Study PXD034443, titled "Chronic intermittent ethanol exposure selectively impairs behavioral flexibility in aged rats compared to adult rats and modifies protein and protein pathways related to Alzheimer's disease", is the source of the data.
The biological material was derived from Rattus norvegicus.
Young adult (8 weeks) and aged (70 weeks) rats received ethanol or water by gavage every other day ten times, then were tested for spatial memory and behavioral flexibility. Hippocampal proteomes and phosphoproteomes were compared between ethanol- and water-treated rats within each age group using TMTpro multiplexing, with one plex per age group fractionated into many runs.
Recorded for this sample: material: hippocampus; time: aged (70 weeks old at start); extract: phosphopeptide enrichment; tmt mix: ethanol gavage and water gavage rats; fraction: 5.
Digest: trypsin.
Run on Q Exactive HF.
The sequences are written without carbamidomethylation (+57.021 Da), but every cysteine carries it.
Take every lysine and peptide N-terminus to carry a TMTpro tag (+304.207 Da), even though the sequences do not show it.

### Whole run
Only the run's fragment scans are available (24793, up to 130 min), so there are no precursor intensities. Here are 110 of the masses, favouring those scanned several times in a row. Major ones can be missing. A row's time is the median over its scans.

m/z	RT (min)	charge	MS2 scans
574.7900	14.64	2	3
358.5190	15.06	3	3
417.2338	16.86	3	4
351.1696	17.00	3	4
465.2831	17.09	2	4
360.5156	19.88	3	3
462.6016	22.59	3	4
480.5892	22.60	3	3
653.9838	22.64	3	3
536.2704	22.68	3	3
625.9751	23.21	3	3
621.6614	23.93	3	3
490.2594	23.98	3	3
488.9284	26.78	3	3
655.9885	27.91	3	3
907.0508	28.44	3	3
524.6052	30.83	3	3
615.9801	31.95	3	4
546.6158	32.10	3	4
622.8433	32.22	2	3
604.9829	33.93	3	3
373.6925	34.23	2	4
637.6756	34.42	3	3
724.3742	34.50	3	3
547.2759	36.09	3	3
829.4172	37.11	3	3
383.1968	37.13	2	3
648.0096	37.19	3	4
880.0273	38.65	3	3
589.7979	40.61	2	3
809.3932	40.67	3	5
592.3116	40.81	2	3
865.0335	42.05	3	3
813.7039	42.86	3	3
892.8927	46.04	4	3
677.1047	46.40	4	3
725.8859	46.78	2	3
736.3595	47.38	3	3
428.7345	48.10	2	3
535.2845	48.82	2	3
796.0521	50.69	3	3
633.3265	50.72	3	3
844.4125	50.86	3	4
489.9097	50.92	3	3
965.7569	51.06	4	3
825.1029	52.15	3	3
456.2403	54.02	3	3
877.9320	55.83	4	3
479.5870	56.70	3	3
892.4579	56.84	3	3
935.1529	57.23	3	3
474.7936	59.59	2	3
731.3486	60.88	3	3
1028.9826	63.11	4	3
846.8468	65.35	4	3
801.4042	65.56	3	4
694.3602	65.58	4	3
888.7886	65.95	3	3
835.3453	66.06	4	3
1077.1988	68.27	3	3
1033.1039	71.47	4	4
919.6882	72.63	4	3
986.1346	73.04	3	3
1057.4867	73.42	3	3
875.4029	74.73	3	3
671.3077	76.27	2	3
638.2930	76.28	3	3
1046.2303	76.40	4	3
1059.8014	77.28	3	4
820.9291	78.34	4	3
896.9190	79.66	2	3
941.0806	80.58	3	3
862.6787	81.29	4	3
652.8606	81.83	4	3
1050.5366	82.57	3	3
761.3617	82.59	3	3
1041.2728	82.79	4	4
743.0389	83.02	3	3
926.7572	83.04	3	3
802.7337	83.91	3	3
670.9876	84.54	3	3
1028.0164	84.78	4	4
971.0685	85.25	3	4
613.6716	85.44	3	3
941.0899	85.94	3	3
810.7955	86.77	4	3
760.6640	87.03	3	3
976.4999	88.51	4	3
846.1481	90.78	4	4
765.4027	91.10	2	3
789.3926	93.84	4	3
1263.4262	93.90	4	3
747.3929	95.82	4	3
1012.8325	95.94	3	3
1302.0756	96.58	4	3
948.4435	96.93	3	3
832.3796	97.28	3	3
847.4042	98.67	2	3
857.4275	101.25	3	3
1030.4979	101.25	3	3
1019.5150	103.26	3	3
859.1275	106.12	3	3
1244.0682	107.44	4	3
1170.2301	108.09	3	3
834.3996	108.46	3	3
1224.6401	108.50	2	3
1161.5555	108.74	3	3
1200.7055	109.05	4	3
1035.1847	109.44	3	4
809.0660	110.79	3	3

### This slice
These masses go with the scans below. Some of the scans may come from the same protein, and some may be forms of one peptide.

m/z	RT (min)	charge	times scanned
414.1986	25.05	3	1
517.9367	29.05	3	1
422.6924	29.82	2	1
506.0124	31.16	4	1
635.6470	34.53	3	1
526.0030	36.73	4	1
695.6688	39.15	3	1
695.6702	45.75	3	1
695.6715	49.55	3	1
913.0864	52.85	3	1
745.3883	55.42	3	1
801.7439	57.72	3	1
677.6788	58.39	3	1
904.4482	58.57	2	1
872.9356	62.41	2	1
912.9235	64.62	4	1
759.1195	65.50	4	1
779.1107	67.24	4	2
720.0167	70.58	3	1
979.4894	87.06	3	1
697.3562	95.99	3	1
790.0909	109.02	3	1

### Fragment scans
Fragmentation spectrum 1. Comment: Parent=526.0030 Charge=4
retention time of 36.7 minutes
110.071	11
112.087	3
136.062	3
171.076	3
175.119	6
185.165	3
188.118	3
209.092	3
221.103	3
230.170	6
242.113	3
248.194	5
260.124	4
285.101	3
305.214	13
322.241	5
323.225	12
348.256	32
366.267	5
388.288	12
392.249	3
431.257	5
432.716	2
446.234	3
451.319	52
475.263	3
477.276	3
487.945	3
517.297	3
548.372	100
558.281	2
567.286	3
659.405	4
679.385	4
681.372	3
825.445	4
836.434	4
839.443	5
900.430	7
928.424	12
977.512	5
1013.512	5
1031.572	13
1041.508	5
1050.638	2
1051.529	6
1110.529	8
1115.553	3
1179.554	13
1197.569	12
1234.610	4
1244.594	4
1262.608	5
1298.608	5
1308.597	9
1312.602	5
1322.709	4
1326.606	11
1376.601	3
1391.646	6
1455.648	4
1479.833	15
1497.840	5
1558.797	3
Fragment ions:
110.07  immonium H
305.21  cleaved tag
451.32  y1
548.37  y2
659.41  y3-H2O
900.43  a5
928.42  b5
977.51  b6-CH4SO
1013.51  a6
1041.51  b6
1110.53  b7-H3PO4
1197.57  b8-H3PO4
1326.61  b9-H3PO4
1455.65  b10-H3PO4
Plausible peptides:
1) M[Oxidation]HDSHLS[Phospho]SEEPK	low
2) M[Oxidation]HDSHLSS[Phospho]EEPK	low

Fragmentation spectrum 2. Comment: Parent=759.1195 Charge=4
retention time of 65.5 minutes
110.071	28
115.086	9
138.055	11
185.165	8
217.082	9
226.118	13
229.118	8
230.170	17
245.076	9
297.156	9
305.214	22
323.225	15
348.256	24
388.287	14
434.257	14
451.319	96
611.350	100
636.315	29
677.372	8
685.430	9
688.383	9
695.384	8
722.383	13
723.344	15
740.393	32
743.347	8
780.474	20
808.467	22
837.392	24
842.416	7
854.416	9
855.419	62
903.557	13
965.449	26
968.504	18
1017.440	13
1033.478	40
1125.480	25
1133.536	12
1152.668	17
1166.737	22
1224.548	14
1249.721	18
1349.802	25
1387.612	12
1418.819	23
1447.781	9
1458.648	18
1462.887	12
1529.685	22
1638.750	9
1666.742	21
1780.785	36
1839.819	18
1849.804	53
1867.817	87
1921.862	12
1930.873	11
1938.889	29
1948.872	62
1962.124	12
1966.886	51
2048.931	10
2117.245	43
Fragment ions:
110.07  immonium H
217.08  int. DE-CO
229.12  int. ID
245.08  int. DE
305.21  cleaved tag
434.26  b1
451.32  y1
611.35  y2
636.32  b3
722.38  y3-H2O
723.34  b4
740.39  y3
837.39  b5
855.42  y4
965.45  b6
968.50  y5
1033.48  b16²⁺
1125.48  b7
1224.55  b8
1387.61  b9
1458.65  b10
1529.69  b11
1638.75  a12
1666.74  b12
1780.79  b13
1839.82  a14
1849.80  b14-H2O
1867.82  b14
1938.89  a15
1948.87  b15-H2O
1966.89  b15
2048.93  b16-NH3
Plausible peptides:
1) ESN[Deamidated]SNQCVYAAHNSVVIDECK	fairly high

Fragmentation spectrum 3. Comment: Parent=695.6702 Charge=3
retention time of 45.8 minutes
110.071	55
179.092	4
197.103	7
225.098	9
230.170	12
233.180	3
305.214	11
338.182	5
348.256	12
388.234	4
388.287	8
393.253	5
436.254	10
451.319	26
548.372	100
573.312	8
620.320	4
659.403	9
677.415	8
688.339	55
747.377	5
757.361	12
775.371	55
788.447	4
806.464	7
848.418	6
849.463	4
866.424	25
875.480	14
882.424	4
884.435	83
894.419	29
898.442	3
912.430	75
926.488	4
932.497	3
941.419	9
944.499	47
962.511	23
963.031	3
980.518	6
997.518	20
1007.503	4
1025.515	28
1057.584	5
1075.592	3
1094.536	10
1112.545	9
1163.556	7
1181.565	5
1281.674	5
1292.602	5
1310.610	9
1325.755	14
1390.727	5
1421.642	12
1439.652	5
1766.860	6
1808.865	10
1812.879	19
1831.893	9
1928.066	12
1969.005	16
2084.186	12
Fragment ions:
110.07  immonium H
197.10  int. SH-CO
225.10  int. SH
305.21  cleaved tag
338.18  int. SHL
436.25  b1
451.32  y1
548.37  y2
573.31  b2
659.40  y3-H2O
677.42  y3
688.34  b3
747.38  a4
757.36  b4-H2O
775.37  b4
788.45  y4-H2O
806.46  y4
875.48  y5-H3PO4
884.44  a5
894.42  b5-H2O
912.43  b5
962.51  y6-H3PO4
997.52  a6
1007.50  b6-H2O
1025.52  b6
1075.59  y7-H3PO4
1094.54  b7-H2O
1112.55  b7
1181.57  b8-H3PO4
1439.65  b10-H3PO4
Plausible peptides:
1) MHDSHLSS[Phospho]EEPK	high

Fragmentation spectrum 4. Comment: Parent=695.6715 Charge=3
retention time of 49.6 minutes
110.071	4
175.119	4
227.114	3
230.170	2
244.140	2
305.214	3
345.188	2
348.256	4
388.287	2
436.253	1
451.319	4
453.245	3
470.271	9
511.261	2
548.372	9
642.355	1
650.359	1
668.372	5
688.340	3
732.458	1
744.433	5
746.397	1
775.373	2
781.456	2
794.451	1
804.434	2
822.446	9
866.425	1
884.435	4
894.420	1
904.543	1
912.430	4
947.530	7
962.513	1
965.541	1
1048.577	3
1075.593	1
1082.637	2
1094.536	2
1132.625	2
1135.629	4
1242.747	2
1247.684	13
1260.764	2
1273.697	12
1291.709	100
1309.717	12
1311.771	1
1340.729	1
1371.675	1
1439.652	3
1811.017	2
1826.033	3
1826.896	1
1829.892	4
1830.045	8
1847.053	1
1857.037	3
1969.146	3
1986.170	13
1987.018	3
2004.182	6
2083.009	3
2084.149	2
Same precursor as scan 3, but 4 min later. A modification may sit on another residue here, which would move the fragments between the two sites. The peaks in common include that scan's b1, b3, b4, b5, y1 and y2.
Fragment ions:
110.07  immonium H
305.21  cleaved tag
436.25  b1
451.32  y1
548.37  y2
688.34  b3
775.37  b4
884.44  a5
894.42  b5-H2O
912.43  b5
962.51  y6-H3PO4
1075.59  y7-H3PO4
1094.54  b7-H3PO4
1439.65  b10-H3PO4
Plausible peptides:
1) MHDSHLS[Phospho]SEEPK	low
2) MHDSHLSS[Phospho]EEPK	very low

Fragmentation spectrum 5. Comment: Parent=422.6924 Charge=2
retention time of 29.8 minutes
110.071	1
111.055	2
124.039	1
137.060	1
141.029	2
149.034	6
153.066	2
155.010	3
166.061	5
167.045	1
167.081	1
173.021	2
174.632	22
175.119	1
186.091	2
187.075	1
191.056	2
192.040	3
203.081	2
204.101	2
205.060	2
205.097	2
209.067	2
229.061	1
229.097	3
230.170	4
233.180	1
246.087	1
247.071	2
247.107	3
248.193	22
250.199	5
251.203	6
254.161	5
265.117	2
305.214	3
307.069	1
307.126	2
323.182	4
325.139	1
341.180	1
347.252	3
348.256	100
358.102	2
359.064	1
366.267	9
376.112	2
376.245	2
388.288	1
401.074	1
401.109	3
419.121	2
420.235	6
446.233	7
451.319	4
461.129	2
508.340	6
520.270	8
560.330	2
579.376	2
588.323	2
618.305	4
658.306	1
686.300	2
Fragment ions: nothing assigned
Plausible peptides: unassigned

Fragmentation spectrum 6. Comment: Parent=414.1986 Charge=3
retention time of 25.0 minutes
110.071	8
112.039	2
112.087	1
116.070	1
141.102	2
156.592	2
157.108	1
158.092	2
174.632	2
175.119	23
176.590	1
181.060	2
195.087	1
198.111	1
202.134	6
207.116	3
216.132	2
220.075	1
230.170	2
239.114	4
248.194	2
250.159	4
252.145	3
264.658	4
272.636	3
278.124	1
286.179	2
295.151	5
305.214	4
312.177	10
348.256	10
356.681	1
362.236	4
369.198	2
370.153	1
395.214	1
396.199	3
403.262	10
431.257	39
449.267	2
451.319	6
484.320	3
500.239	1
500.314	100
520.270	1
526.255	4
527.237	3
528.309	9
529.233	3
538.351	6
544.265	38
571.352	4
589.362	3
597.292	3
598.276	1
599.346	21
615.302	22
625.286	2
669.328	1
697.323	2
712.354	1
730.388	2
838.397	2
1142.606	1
Fragment ions:
110.07  immonium H
112.09  immonium R-NH3
156.59  y2²⁺
157.11  y1-H2O
158.09  y1-NH3
175.12  y1
198.11  y3-H2O²⁺
207.12  y3²⁺
239.11  int. TH
272.64  y4²⁺
295.15  y2-NH3
305.21  cleaved tag
312.18  y2
356.68  y6²⁺
362.24  b1
370.15  int. MTH
395.21  y3-H2O
396.20  y3-NH3
431.26  b2-H3PO4
526.26  y4-H2O
527.24  y4-NH3
528.31  b3-H3PO4
529.23  b2
544.27  y4
597.29  y5-H2O
598.28  y5-NH3
599.35  b4-H3PO4
615.30  y5
669.33  a4
697.32  b4
712.35  y6
730.39  b5-H3PO4
Plausible peptides:
1) GS[Phospho]PAMTHR	high

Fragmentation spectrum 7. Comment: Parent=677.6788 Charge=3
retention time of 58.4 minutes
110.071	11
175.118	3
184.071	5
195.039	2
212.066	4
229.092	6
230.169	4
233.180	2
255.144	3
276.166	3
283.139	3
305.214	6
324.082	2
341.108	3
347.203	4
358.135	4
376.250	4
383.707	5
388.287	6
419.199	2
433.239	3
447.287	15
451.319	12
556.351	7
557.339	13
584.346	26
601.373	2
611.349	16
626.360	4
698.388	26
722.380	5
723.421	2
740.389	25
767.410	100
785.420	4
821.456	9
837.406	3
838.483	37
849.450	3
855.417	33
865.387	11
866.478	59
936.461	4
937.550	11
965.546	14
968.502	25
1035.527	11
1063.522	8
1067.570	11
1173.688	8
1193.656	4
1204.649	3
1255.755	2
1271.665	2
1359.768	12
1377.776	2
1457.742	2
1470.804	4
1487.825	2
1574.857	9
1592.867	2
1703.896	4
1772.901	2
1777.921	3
Against scan 2, the neutral mass is about 1002.43 Da lighter. The peaks in common include scan 2's y1, y2, y3, y4 and y5. Moved by the same mass: that scan's b14 to 865.39 (b5 here).
Fragment ions:
110.07  immonium H
305.21  cleaved tag
376.25  b1
447.29  b2
451.32  y1
556.35  a3
584.35  b3
611.35  y2
698.39  b4
722.38  y3-H2O
740.39  y3
767.41  b5-H3PO4
837.41  y4-H2O
855.42  y4
865.39  b5
866.48  b6-H3PO4
965.55  b7-H3PO4
968.50  y5
1035.53  a7
1063.52  b7
1067.57  y6
1193.66  b9-H3PO4
Plausible peptides:
1) AAHNS[Phospho]VVIDECK	high

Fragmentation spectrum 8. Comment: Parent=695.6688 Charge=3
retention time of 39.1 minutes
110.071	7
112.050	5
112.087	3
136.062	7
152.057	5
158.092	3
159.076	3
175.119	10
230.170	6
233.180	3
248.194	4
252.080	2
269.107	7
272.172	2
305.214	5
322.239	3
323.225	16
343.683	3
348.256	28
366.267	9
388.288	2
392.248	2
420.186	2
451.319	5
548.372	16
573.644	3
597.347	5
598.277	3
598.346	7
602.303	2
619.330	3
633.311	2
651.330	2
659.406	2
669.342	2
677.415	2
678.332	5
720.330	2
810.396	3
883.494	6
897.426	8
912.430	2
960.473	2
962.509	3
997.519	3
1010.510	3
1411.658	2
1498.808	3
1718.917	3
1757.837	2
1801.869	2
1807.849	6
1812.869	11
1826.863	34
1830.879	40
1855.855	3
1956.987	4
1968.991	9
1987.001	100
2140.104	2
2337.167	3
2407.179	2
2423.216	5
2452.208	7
Fragment ions:
110.07  immonium H
305.21  cleaved tag
451.32  y1
548.37  y2
659.41  y3-H2O
677.42  y3
720.33  b10-H3PO4²⁺
912.43  b5
962.51  y6-H3PO4
Plausible peptides:
1) MHDSHLSS[Phospho]EEPK	low
2) MHDSHLS[Phospho]SEEPK	low

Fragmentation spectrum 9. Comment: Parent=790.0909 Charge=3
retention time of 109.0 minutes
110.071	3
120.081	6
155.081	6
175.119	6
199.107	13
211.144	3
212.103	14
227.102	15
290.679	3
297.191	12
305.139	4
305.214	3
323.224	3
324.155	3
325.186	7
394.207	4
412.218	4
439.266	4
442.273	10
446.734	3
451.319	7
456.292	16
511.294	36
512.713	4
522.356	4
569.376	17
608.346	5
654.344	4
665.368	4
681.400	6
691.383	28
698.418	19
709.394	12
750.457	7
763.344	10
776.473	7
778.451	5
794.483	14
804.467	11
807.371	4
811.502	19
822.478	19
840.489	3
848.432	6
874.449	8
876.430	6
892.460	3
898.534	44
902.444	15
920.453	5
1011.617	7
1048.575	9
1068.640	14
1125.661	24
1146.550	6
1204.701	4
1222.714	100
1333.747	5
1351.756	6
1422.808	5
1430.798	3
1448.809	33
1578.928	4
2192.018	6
Fragment ions:
110.07  immonium H
155.08  int. PG
175.12  y1
199.11  int. PT
211.14  int. LP
212.10  int. PGG
227.10  int. PE
305.14  b2²⁺
305.21  cleaved tag
324.16  int. PEP
325.19  int. PGGL
412.22  int. PGGLS
439.27  y4-NH3
442.27  b1
456.29  y4
511.29  b2-H3PO4
569.38  y5
608.35  b3-H3PO4
698.42  y6
709.39  b4-H3PO4
794.48  y7-NH3
807.37  b4
811.50  y7
822.48  b5-H3PO4
892.46  a5
898.53  y8
902.44  b5-H2O
920.45  b5
1011.62  y9
1048.58  b7-H3PO4
1068.64  y10
1125.66  y11
1146.55  b7
1204.70  y12-H2O
1222.71  y12
1333.75  y13-H2O
1351.76  y13
1430.80  y14-H2O
1448.81  y14
Plausible peptides:
1) HS[Phospho]PTLPEPGGLSLELPLAR	high

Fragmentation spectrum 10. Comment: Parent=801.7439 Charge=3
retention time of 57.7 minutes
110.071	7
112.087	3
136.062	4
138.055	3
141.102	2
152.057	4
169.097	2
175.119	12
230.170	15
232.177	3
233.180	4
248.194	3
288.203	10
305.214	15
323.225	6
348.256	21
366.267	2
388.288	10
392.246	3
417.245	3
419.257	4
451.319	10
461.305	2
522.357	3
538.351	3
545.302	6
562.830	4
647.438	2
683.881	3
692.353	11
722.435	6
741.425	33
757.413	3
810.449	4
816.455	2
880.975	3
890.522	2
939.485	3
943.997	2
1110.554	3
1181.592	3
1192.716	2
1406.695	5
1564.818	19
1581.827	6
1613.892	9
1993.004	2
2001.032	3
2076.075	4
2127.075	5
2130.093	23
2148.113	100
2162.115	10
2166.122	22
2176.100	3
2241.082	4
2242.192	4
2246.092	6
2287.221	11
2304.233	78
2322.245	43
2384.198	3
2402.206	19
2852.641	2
Fragment ions:
112.09  immonium R-NH3
175.12  y1
288.20  y2
305.21  cleaved tag
417.25  y3
419.26  b1
545.30  y4
741.43  y6
810.45  y7-H2O
816.46  y12²⁺
880.98  b12-H3PO4²⁺
939.49  y8-H2O
944.00  y15-H3PO4²⁺
1110.55  y10-H2O
1181.59  y11-H2O
1564.82  b10-H3PO4
1613.89  y12-H2O
Plausible peptides:
1) NT[Phospho]GN[Deamidated]KAGNESPVQELR	medium
2) NTGNKAGNES[Phospho]PVQELR with an M+1 precursor	very low

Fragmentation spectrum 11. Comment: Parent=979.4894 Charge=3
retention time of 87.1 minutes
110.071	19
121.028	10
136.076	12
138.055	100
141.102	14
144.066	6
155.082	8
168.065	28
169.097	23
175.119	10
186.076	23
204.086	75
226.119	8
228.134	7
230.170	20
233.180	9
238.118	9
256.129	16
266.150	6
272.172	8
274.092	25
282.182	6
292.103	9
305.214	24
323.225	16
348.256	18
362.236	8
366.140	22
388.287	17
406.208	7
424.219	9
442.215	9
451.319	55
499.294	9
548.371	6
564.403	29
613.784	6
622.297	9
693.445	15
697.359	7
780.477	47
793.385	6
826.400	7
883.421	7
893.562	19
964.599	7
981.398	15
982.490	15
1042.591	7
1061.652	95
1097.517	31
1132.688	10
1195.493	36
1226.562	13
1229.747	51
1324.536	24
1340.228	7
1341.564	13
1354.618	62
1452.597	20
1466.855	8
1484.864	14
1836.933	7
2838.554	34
Fragment ions:
110.07  immonium H
141.10  int. PA-CO
155.08  int. PG
169.10  int. PA
226.12  int. QP
238.12  int. PGT-H2O
256.13  int. PGT
266.15  int. PAP
282.18  int. PAL
305.21  cleaved tag
362.24  b1
424.22  int. PGTPA
442.22  b6-H3PO4²⁺
451.32  y1
499.29  b2
564.40  y2
613.78  b9-H3PO4²⁺
693.45  y3
697.36  b4-H3PO4
780.48  y4
826.40  b5-H3PO4
883.42  b6-H3PO4
893.56  y5
964.60  y6
981.40  b6
982.49  b7-H3PO4
1061.65  y7
1097.52  b8-H3PO4
1132.69  y8
1195.49  b8
1226.56  b9-H3PO4
1229.75  y9
1324.54  b9
1354.62  b10-H3PO4
1452.60  b10
1466.86  y12-H2O
1484.86  y12
Plausible peptides:
1) GHS[Phospho]EEGVDEQPGTPAPALSELK	high

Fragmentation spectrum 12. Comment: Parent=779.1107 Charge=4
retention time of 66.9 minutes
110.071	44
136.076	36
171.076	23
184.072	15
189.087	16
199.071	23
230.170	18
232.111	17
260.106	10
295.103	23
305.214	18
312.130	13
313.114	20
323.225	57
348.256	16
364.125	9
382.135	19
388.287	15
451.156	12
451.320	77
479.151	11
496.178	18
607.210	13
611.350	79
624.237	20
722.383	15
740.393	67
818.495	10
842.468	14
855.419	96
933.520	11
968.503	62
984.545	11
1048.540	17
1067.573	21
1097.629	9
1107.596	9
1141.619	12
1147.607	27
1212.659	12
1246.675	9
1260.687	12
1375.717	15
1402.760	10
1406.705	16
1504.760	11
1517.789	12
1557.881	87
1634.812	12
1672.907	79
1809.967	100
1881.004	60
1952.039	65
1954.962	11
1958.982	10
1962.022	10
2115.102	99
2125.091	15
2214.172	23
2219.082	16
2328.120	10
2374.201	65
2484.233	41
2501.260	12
Fragment ions:
110.07  immonium H
136.08  immonium Y
305.21  cleaved tag
451.32  y1
611.35  y2
722.38  y3-H2O
740.39  y3
855.42  y4
968.50  y5
1067.57  y6
Plausible peptides:
1) ES[Phospho]N[Deamidated]SNQCVYAAHNSVVIDECK	very low
2) ES[Phospho]NSN[Deamidated]QCVYAAHNSVVIDECK	very low
3) ES[Phospho]NSNQCVYAAHN[Deamidated]SVVIDECK	very low
4) ES[Phospho]NSNQ[Deamidated]CVYAAHNSVVIDECK	very low

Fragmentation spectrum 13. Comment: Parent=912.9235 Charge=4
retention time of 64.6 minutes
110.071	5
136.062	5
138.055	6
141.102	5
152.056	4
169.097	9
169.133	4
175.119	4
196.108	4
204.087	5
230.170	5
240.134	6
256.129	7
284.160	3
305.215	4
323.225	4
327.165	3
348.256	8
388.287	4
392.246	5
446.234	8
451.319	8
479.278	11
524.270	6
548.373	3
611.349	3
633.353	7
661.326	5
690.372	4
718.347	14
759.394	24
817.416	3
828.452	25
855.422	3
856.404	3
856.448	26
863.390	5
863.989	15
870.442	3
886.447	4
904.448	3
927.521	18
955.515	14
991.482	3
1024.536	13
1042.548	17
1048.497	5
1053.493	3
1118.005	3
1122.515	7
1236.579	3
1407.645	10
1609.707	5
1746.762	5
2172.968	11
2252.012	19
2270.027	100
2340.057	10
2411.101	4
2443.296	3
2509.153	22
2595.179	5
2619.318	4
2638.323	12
Fragment ions:
110.07  immonium H
141.10  int. PA-CO
169.10  int. PA
175.12  y1
240.13  int. PAA
256.13  int. SPA
284.16  int. PVS
305.22  cleaved tag
327.17  int. SPAA
392.25  b1
446.23  y4
479.28  b2
524.27  int. PPLTD
633.35  b4
661.33  y6
690.37  b5
718.35  y7
759.39  b6-H3PO4
817.42  y8
856.45  b7-H3PO4
904.45  y9
955.52  b8-H3PO4
991.48  y10
1042.55  b9-H3PO4
1048.50  y11
1053.49  b8
1122.52  b9-H2O
1236.58  y13
1407.65  y15
1609.71  y17
1746.76  y18
2172.97  y22
2252.01  y23-H2O
2270.03  y23
2509.15  y26
Plausible peptides:
1) SSPGGS[Phospho]PVSPAAPPLTDHSDGNTSGSSVGSQPSSR	high

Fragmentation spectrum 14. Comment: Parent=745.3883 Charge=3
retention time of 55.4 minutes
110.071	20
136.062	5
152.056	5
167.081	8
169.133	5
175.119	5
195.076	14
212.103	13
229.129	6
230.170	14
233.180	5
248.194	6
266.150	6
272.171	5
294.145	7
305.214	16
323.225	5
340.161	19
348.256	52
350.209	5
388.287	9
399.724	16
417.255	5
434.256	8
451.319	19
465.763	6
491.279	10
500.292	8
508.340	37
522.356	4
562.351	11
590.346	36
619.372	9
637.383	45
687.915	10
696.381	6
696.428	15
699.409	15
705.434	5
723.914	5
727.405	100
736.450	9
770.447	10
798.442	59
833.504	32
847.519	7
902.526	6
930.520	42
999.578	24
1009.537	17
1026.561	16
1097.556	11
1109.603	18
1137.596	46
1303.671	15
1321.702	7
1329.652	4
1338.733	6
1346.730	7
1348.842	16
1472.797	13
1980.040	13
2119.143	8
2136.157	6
Fragment ions:
110.07  immonium H
212.10  int. PN
305.21  cleaved tag
340.16  int. PNQ
399.72  b5²⁺
417.26  y5²⁺
434.26  b1
451.32  y1
491.28  b2
500.29  y7-H3PO4²⁺
508.34  y2
562.35  a3
590.35  b3
619.37  y3-H2O
637.38  y3
699.41  a4
727.41  b4
736.45  y4
770.45  a5
798.44  b5
833.50  y5
902.53  y6-H3PO4
999.58  y7-H3PO4
1009.54  b7
1097.56  y7
1109.60  a8
1137.60  b8
1303.67  b10-H3PO4
1338.73  y10-H3PO4
Plausible peptides:
1) EGVHAPNQPS[Phospho]PVEGK	high

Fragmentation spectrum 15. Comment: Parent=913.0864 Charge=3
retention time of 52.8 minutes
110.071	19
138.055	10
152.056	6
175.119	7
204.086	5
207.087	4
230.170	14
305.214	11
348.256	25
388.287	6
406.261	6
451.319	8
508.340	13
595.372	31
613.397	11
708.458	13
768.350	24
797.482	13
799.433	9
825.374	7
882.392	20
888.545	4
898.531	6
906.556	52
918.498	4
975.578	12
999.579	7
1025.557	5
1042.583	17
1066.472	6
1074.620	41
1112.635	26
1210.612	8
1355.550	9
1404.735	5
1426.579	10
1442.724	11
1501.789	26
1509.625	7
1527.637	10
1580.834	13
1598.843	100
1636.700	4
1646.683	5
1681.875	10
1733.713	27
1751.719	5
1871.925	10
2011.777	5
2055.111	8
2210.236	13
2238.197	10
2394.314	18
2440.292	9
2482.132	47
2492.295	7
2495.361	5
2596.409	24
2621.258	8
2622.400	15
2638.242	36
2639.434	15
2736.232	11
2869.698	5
Fragment ions:
110.07  immonium H
305.21  cleaved tag
406.26  b1
451.32  y1
508.34  y2
595.37  y3
708.46  y4
768.35  b4
825.37  b5
882.39  b6
888.55  y6-H2O
906.56  y6
975.58  y7-H3PO4
1066.47  b8
1112.64  y8-H3PO4
1210.61  y8
1355.55  b10
1426.58  b11
1509.63  b12-H2O
1527.64  b12
1646.68  b13-H2O
1733.71  b14-H3PO4
1871.93  y16-H3PO4
2011.78  b16-H2O
Plausible peptides:
1) TCSDGGPSCEATHS[Phospho]PTISGK	high

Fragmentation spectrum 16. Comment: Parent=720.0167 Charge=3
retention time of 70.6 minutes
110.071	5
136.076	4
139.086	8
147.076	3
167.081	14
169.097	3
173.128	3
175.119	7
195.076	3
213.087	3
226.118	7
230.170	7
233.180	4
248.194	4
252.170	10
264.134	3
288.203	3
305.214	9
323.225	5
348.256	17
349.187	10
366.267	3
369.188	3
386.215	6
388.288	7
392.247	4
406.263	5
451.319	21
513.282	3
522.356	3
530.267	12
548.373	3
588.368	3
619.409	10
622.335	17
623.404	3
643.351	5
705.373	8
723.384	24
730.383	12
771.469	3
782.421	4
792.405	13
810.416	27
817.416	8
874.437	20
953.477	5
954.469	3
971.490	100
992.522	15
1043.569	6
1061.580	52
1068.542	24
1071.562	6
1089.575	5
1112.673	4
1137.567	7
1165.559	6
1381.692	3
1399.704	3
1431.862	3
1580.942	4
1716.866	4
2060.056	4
Fragment ions:
175.12  y1
305.21  cleaved tag
369.19  y3-NH3
386.22  y3
406.26  b1
530.27  y5
622.34  b3
643.35  y6
705.37  b4-H2O
723.38  b4
730.38  y7
782.42  a5
792.41  b5-H2O
810.42  b5
817.42  y8
874.44  y9
953.48  y10-H2O
954.47  y10-NH3
971.49  y10
992.52  b7-H3PO4
1068.54  y11
1089.58  b8-H3PO4
1137.57  y12-H3PO4
Plausible peptides:
1) TSETSIS[Phospho]PPGSSIGSPNR	high

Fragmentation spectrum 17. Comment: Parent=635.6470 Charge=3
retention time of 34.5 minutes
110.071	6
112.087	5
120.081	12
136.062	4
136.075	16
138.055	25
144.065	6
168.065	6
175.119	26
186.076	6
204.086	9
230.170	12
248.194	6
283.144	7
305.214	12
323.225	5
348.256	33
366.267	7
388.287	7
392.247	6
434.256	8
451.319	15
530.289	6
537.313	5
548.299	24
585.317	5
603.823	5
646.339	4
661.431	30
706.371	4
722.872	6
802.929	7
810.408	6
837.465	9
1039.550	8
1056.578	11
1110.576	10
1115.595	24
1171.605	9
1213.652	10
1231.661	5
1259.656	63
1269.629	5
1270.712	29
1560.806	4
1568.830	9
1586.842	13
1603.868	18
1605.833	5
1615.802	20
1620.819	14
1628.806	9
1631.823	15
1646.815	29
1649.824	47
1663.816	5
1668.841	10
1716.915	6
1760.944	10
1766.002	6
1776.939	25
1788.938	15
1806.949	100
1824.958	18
Fragment ions: nothing assigned
Plausible peptides: unidentified

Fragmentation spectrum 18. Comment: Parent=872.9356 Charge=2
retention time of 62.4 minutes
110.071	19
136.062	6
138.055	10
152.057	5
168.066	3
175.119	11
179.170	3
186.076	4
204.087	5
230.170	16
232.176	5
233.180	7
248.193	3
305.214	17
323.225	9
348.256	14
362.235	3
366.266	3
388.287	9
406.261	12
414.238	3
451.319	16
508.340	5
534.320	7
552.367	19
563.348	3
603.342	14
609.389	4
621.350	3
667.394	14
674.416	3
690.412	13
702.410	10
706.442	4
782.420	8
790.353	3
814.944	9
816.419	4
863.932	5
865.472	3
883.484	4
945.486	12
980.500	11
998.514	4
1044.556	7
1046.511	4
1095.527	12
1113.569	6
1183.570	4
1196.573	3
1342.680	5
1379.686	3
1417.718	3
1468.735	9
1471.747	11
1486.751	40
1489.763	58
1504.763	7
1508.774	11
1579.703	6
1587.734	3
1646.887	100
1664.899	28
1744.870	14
Fragment ions:
305.21  cleaved tag
406.26  b1
451.32  y1
534.32  b2
552.37  y2
603.34  b3-H3PO4
667.39  y3
702.41  b4-H3PO4
782.42  y4
863.93  precursor-H2O²⁺
865.47  b5-H3PO4
945.49  y5
980.50  b6-H3PO4
1044.56  y6
1095.53  b7-H3PO4
1113.57  y7-H3PO4
1196.57  b8-H3PO4
1744.87  precursor
Plausible peptides:
1) TQS[Phospho]VYDDTK	high

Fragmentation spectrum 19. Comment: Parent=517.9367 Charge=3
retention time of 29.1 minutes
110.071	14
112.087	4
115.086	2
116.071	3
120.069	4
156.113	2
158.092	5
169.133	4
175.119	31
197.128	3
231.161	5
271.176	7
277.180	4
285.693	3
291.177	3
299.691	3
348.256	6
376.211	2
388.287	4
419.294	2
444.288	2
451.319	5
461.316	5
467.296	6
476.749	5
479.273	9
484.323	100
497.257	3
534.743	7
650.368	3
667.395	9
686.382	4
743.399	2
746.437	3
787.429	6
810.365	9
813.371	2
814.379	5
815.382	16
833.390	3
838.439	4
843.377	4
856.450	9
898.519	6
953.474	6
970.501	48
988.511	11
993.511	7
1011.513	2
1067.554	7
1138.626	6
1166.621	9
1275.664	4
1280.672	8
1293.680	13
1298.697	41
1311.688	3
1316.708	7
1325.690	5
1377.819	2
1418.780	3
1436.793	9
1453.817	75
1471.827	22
Fragment ions:
110.07  immonium H
112.09  immonium R-NH3
158.09  y1-NH3
169.13  int. PV-CO
175.12  y1
197.13  int. PV
231.16  b1²⁺
271.18  y2-NH3
291.18  b2-NH3²⁺
299.69  b2²⁺
461.32  b1
467.30  y4-NH3
484.32  y4
497.26  y9-H3PO4²⁺
534.74  b6²⁺
667.40  b3-H3PO4
686.38  y6
787.43  y7
856.45  y8-H3PO4
970.50  b6-H3PO4
993.51  y9-H3PO4
1067.55  b7-H3PO4
1166.62  b8-H3PO4
Plausible peptides:
1) RHS[Phospho]TSDPVLR	high

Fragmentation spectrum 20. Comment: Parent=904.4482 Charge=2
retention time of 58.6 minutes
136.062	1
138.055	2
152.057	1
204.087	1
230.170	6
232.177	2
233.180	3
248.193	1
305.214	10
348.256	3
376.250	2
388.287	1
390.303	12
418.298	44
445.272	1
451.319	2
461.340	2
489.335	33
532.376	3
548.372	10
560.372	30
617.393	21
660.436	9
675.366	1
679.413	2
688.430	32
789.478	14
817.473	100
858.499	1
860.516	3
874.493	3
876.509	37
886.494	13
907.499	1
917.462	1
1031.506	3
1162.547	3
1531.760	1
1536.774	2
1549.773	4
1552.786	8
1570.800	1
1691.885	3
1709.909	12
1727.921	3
Fragment ions:
305.21  cleaved tag
348.26  a1
376.25  b1
445.27  b2-H3PO4
451.32  y1
548.37  y2
675.37  b4-H3PO4
679.41  y3
907.50  y5
917.46  b7-H3PO4
1031.51  b8-H3PO4
1162.55  b9-H3PO4
Plausible peptides:
1) AS[Phospho]TEGANNMPK	medium
2) AST[Phospho]EGANNMPK	very low

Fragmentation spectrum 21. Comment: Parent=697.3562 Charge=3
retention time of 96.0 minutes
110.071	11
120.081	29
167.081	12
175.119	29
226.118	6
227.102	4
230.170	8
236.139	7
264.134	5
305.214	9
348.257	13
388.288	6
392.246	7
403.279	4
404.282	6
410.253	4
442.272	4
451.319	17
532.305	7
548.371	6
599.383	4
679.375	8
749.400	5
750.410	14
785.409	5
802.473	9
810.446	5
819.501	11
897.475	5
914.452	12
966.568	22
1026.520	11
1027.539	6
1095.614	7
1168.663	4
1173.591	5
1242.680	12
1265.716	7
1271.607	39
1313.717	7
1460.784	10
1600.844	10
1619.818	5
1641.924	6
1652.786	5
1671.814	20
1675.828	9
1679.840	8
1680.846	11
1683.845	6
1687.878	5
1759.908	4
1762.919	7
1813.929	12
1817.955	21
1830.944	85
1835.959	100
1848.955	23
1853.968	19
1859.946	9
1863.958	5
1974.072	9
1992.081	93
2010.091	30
Fragment ions:
120.08  immonium F
175.12  y1
305.21  cleaved tag
392.25  b1
410.25  y4²⁺
532.31  b3-H3PO4
679.38  b4-H3PO4
750.41  b5-H3PO4
802.47  y4-NH3
819.50  y4
897.48  b6-H3PO4
966.57  y5
1026.52  b7-H3PO4
1095.61  y6
1173.59  b8-H3PO4
1242.68  y7
1313.72  y8
1460.78  y9
1600.84  y11-H3PO4
Plausible peptides:
1) SAS[Phospho]FAFEFPKDR	fairly high

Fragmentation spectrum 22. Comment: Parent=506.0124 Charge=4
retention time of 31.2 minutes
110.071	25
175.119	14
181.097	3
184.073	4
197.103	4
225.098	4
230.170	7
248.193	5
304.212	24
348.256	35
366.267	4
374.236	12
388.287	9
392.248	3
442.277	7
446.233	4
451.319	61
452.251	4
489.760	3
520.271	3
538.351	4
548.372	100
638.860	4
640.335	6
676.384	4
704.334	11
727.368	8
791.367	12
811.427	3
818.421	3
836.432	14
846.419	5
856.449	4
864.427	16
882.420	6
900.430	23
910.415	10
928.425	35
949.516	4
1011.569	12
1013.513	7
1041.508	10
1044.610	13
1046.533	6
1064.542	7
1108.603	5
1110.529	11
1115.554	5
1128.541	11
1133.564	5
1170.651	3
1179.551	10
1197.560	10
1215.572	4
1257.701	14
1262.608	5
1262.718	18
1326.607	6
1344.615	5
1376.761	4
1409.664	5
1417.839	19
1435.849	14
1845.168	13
Fragment ions:
110.07  immonium H
197.10  int. SH-CO
225.10  int. SH
451.32  y1
452.25  b1
548.37  y2
640.34  b3-CH4SO
704.33  b3
727.37  b4-CH4SO
791.37  b4
864.43  b5-CH4SO
900.43  a5
910.42  b5-H2O
928.43  b5
1013.51  a6
1041.51  b6
1064.54  b7-CH4SO
1110.53  b7-H2O
1128.54  b7
1197.56  b8-H2O
1215.57  b8
1326.61  b9-H2O
1344.62  b9
1409.66  b10-CH4SO
Plausible peptides:
1) M[Oxidation]HDSHLSSEEPK	high

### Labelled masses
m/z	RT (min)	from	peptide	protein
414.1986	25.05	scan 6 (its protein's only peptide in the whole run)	GS[Phospho]PAMTHR	Slc4a4 (rests on one peptide)
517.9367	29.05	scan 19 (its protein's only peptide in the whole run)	RHS[Phospho]TSDPVLR	Ptpdc1 (rests on one peptide)
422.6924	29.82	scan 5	not assigned	-
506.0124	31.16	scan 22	M[Oxidation]HDSHLSSEEPK	Slc1a2
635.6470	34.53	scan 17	not assigned	-
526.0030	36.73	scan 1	M[Oxidation]HDSHLS[Phospho]SEEPK (site uncertain)	Slc1a2
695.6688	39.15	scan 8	MHDSHLSS[Phospho]EEPK (site uncertain)	Slc1a2
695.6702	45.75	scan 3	MHDSHLSS[Phospho]EEPK	Slc1a2
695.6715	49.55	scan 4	MHDSHLS[Phospho]SEEPK (site uncertain)	Slc1a2
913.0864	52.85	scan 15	TCSDGGPSCEATHS[Phospho]PTISGK	Prag1
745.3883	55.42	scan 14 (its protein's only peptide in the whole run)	EGVHAPNQPS[Phospho]PVEGK	Rtn1 (rests on one peptide)
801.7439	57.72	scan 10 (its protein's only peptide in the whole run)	NT[Phospho]GN[Deamidated]KAGNESPVQELR (modification uncertain)	Wdr44 (rests on one peptide)
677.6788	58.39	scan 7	AAHNS[Phospho]VVIDECK	Slc1a2
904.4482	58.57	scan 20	AS[Phospho]TEGANNMPK (site uncertain)	Slc1a2
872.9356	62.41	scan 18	TQS[Phospho]VYDDTK	Slc1a2
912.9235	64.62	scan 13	SSPGGS[Phospho]PVSPAAPPLTDHSDGNTSGSSVGSQPSSR	Prag1
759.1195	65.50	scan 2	ESN[Deamidated]SNQCVYAAHNSVVIDECK	Slc1a2
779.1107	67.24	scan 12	ES[Phospho]N[Deamidated]SNQCVYAAHNSVVIDECK (only a guess)	Slc1a2, if the peptide is right
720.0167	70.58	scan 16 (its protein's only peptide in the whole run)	TSETSIS[Phospho]PPGSSIGSPNR	Ablim3 (rests on one peptide)
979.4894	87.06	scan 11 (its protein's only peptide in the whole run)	GHS[Phospho]EEGVDEQPGTPAPALSELK	Uncharacterized protein RGD1560195_predicted (A6J1L8) (rests on one peptide)
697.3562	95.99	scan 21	SAS[Phospho]FAFEFPKDR	Prag1
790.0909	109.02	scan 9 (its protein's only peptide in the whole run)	HS[Phospho]PTLPEPGGLSLELPLAR	Mex3d (rests on one peptide)

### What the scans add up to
- Scans 1, 2, 3, 4, 7, 8, 18, 20 and 22: 5 peptides of Excitatory amino acid transporter 2 (Slc1a2, P31596). These scans cover residues 2-12, 18-29, 518-526 and 530-550 of its 573 residues. Scan 12 may belong here too.
- Scans 13, 15 and 21: 3 peptides of Inactive tyrosine-protein kinase PRAG1 (Prag1, D3ZMK9). These scans cover residues 527-561, 665-676 and 740-759 of its 1368 residues.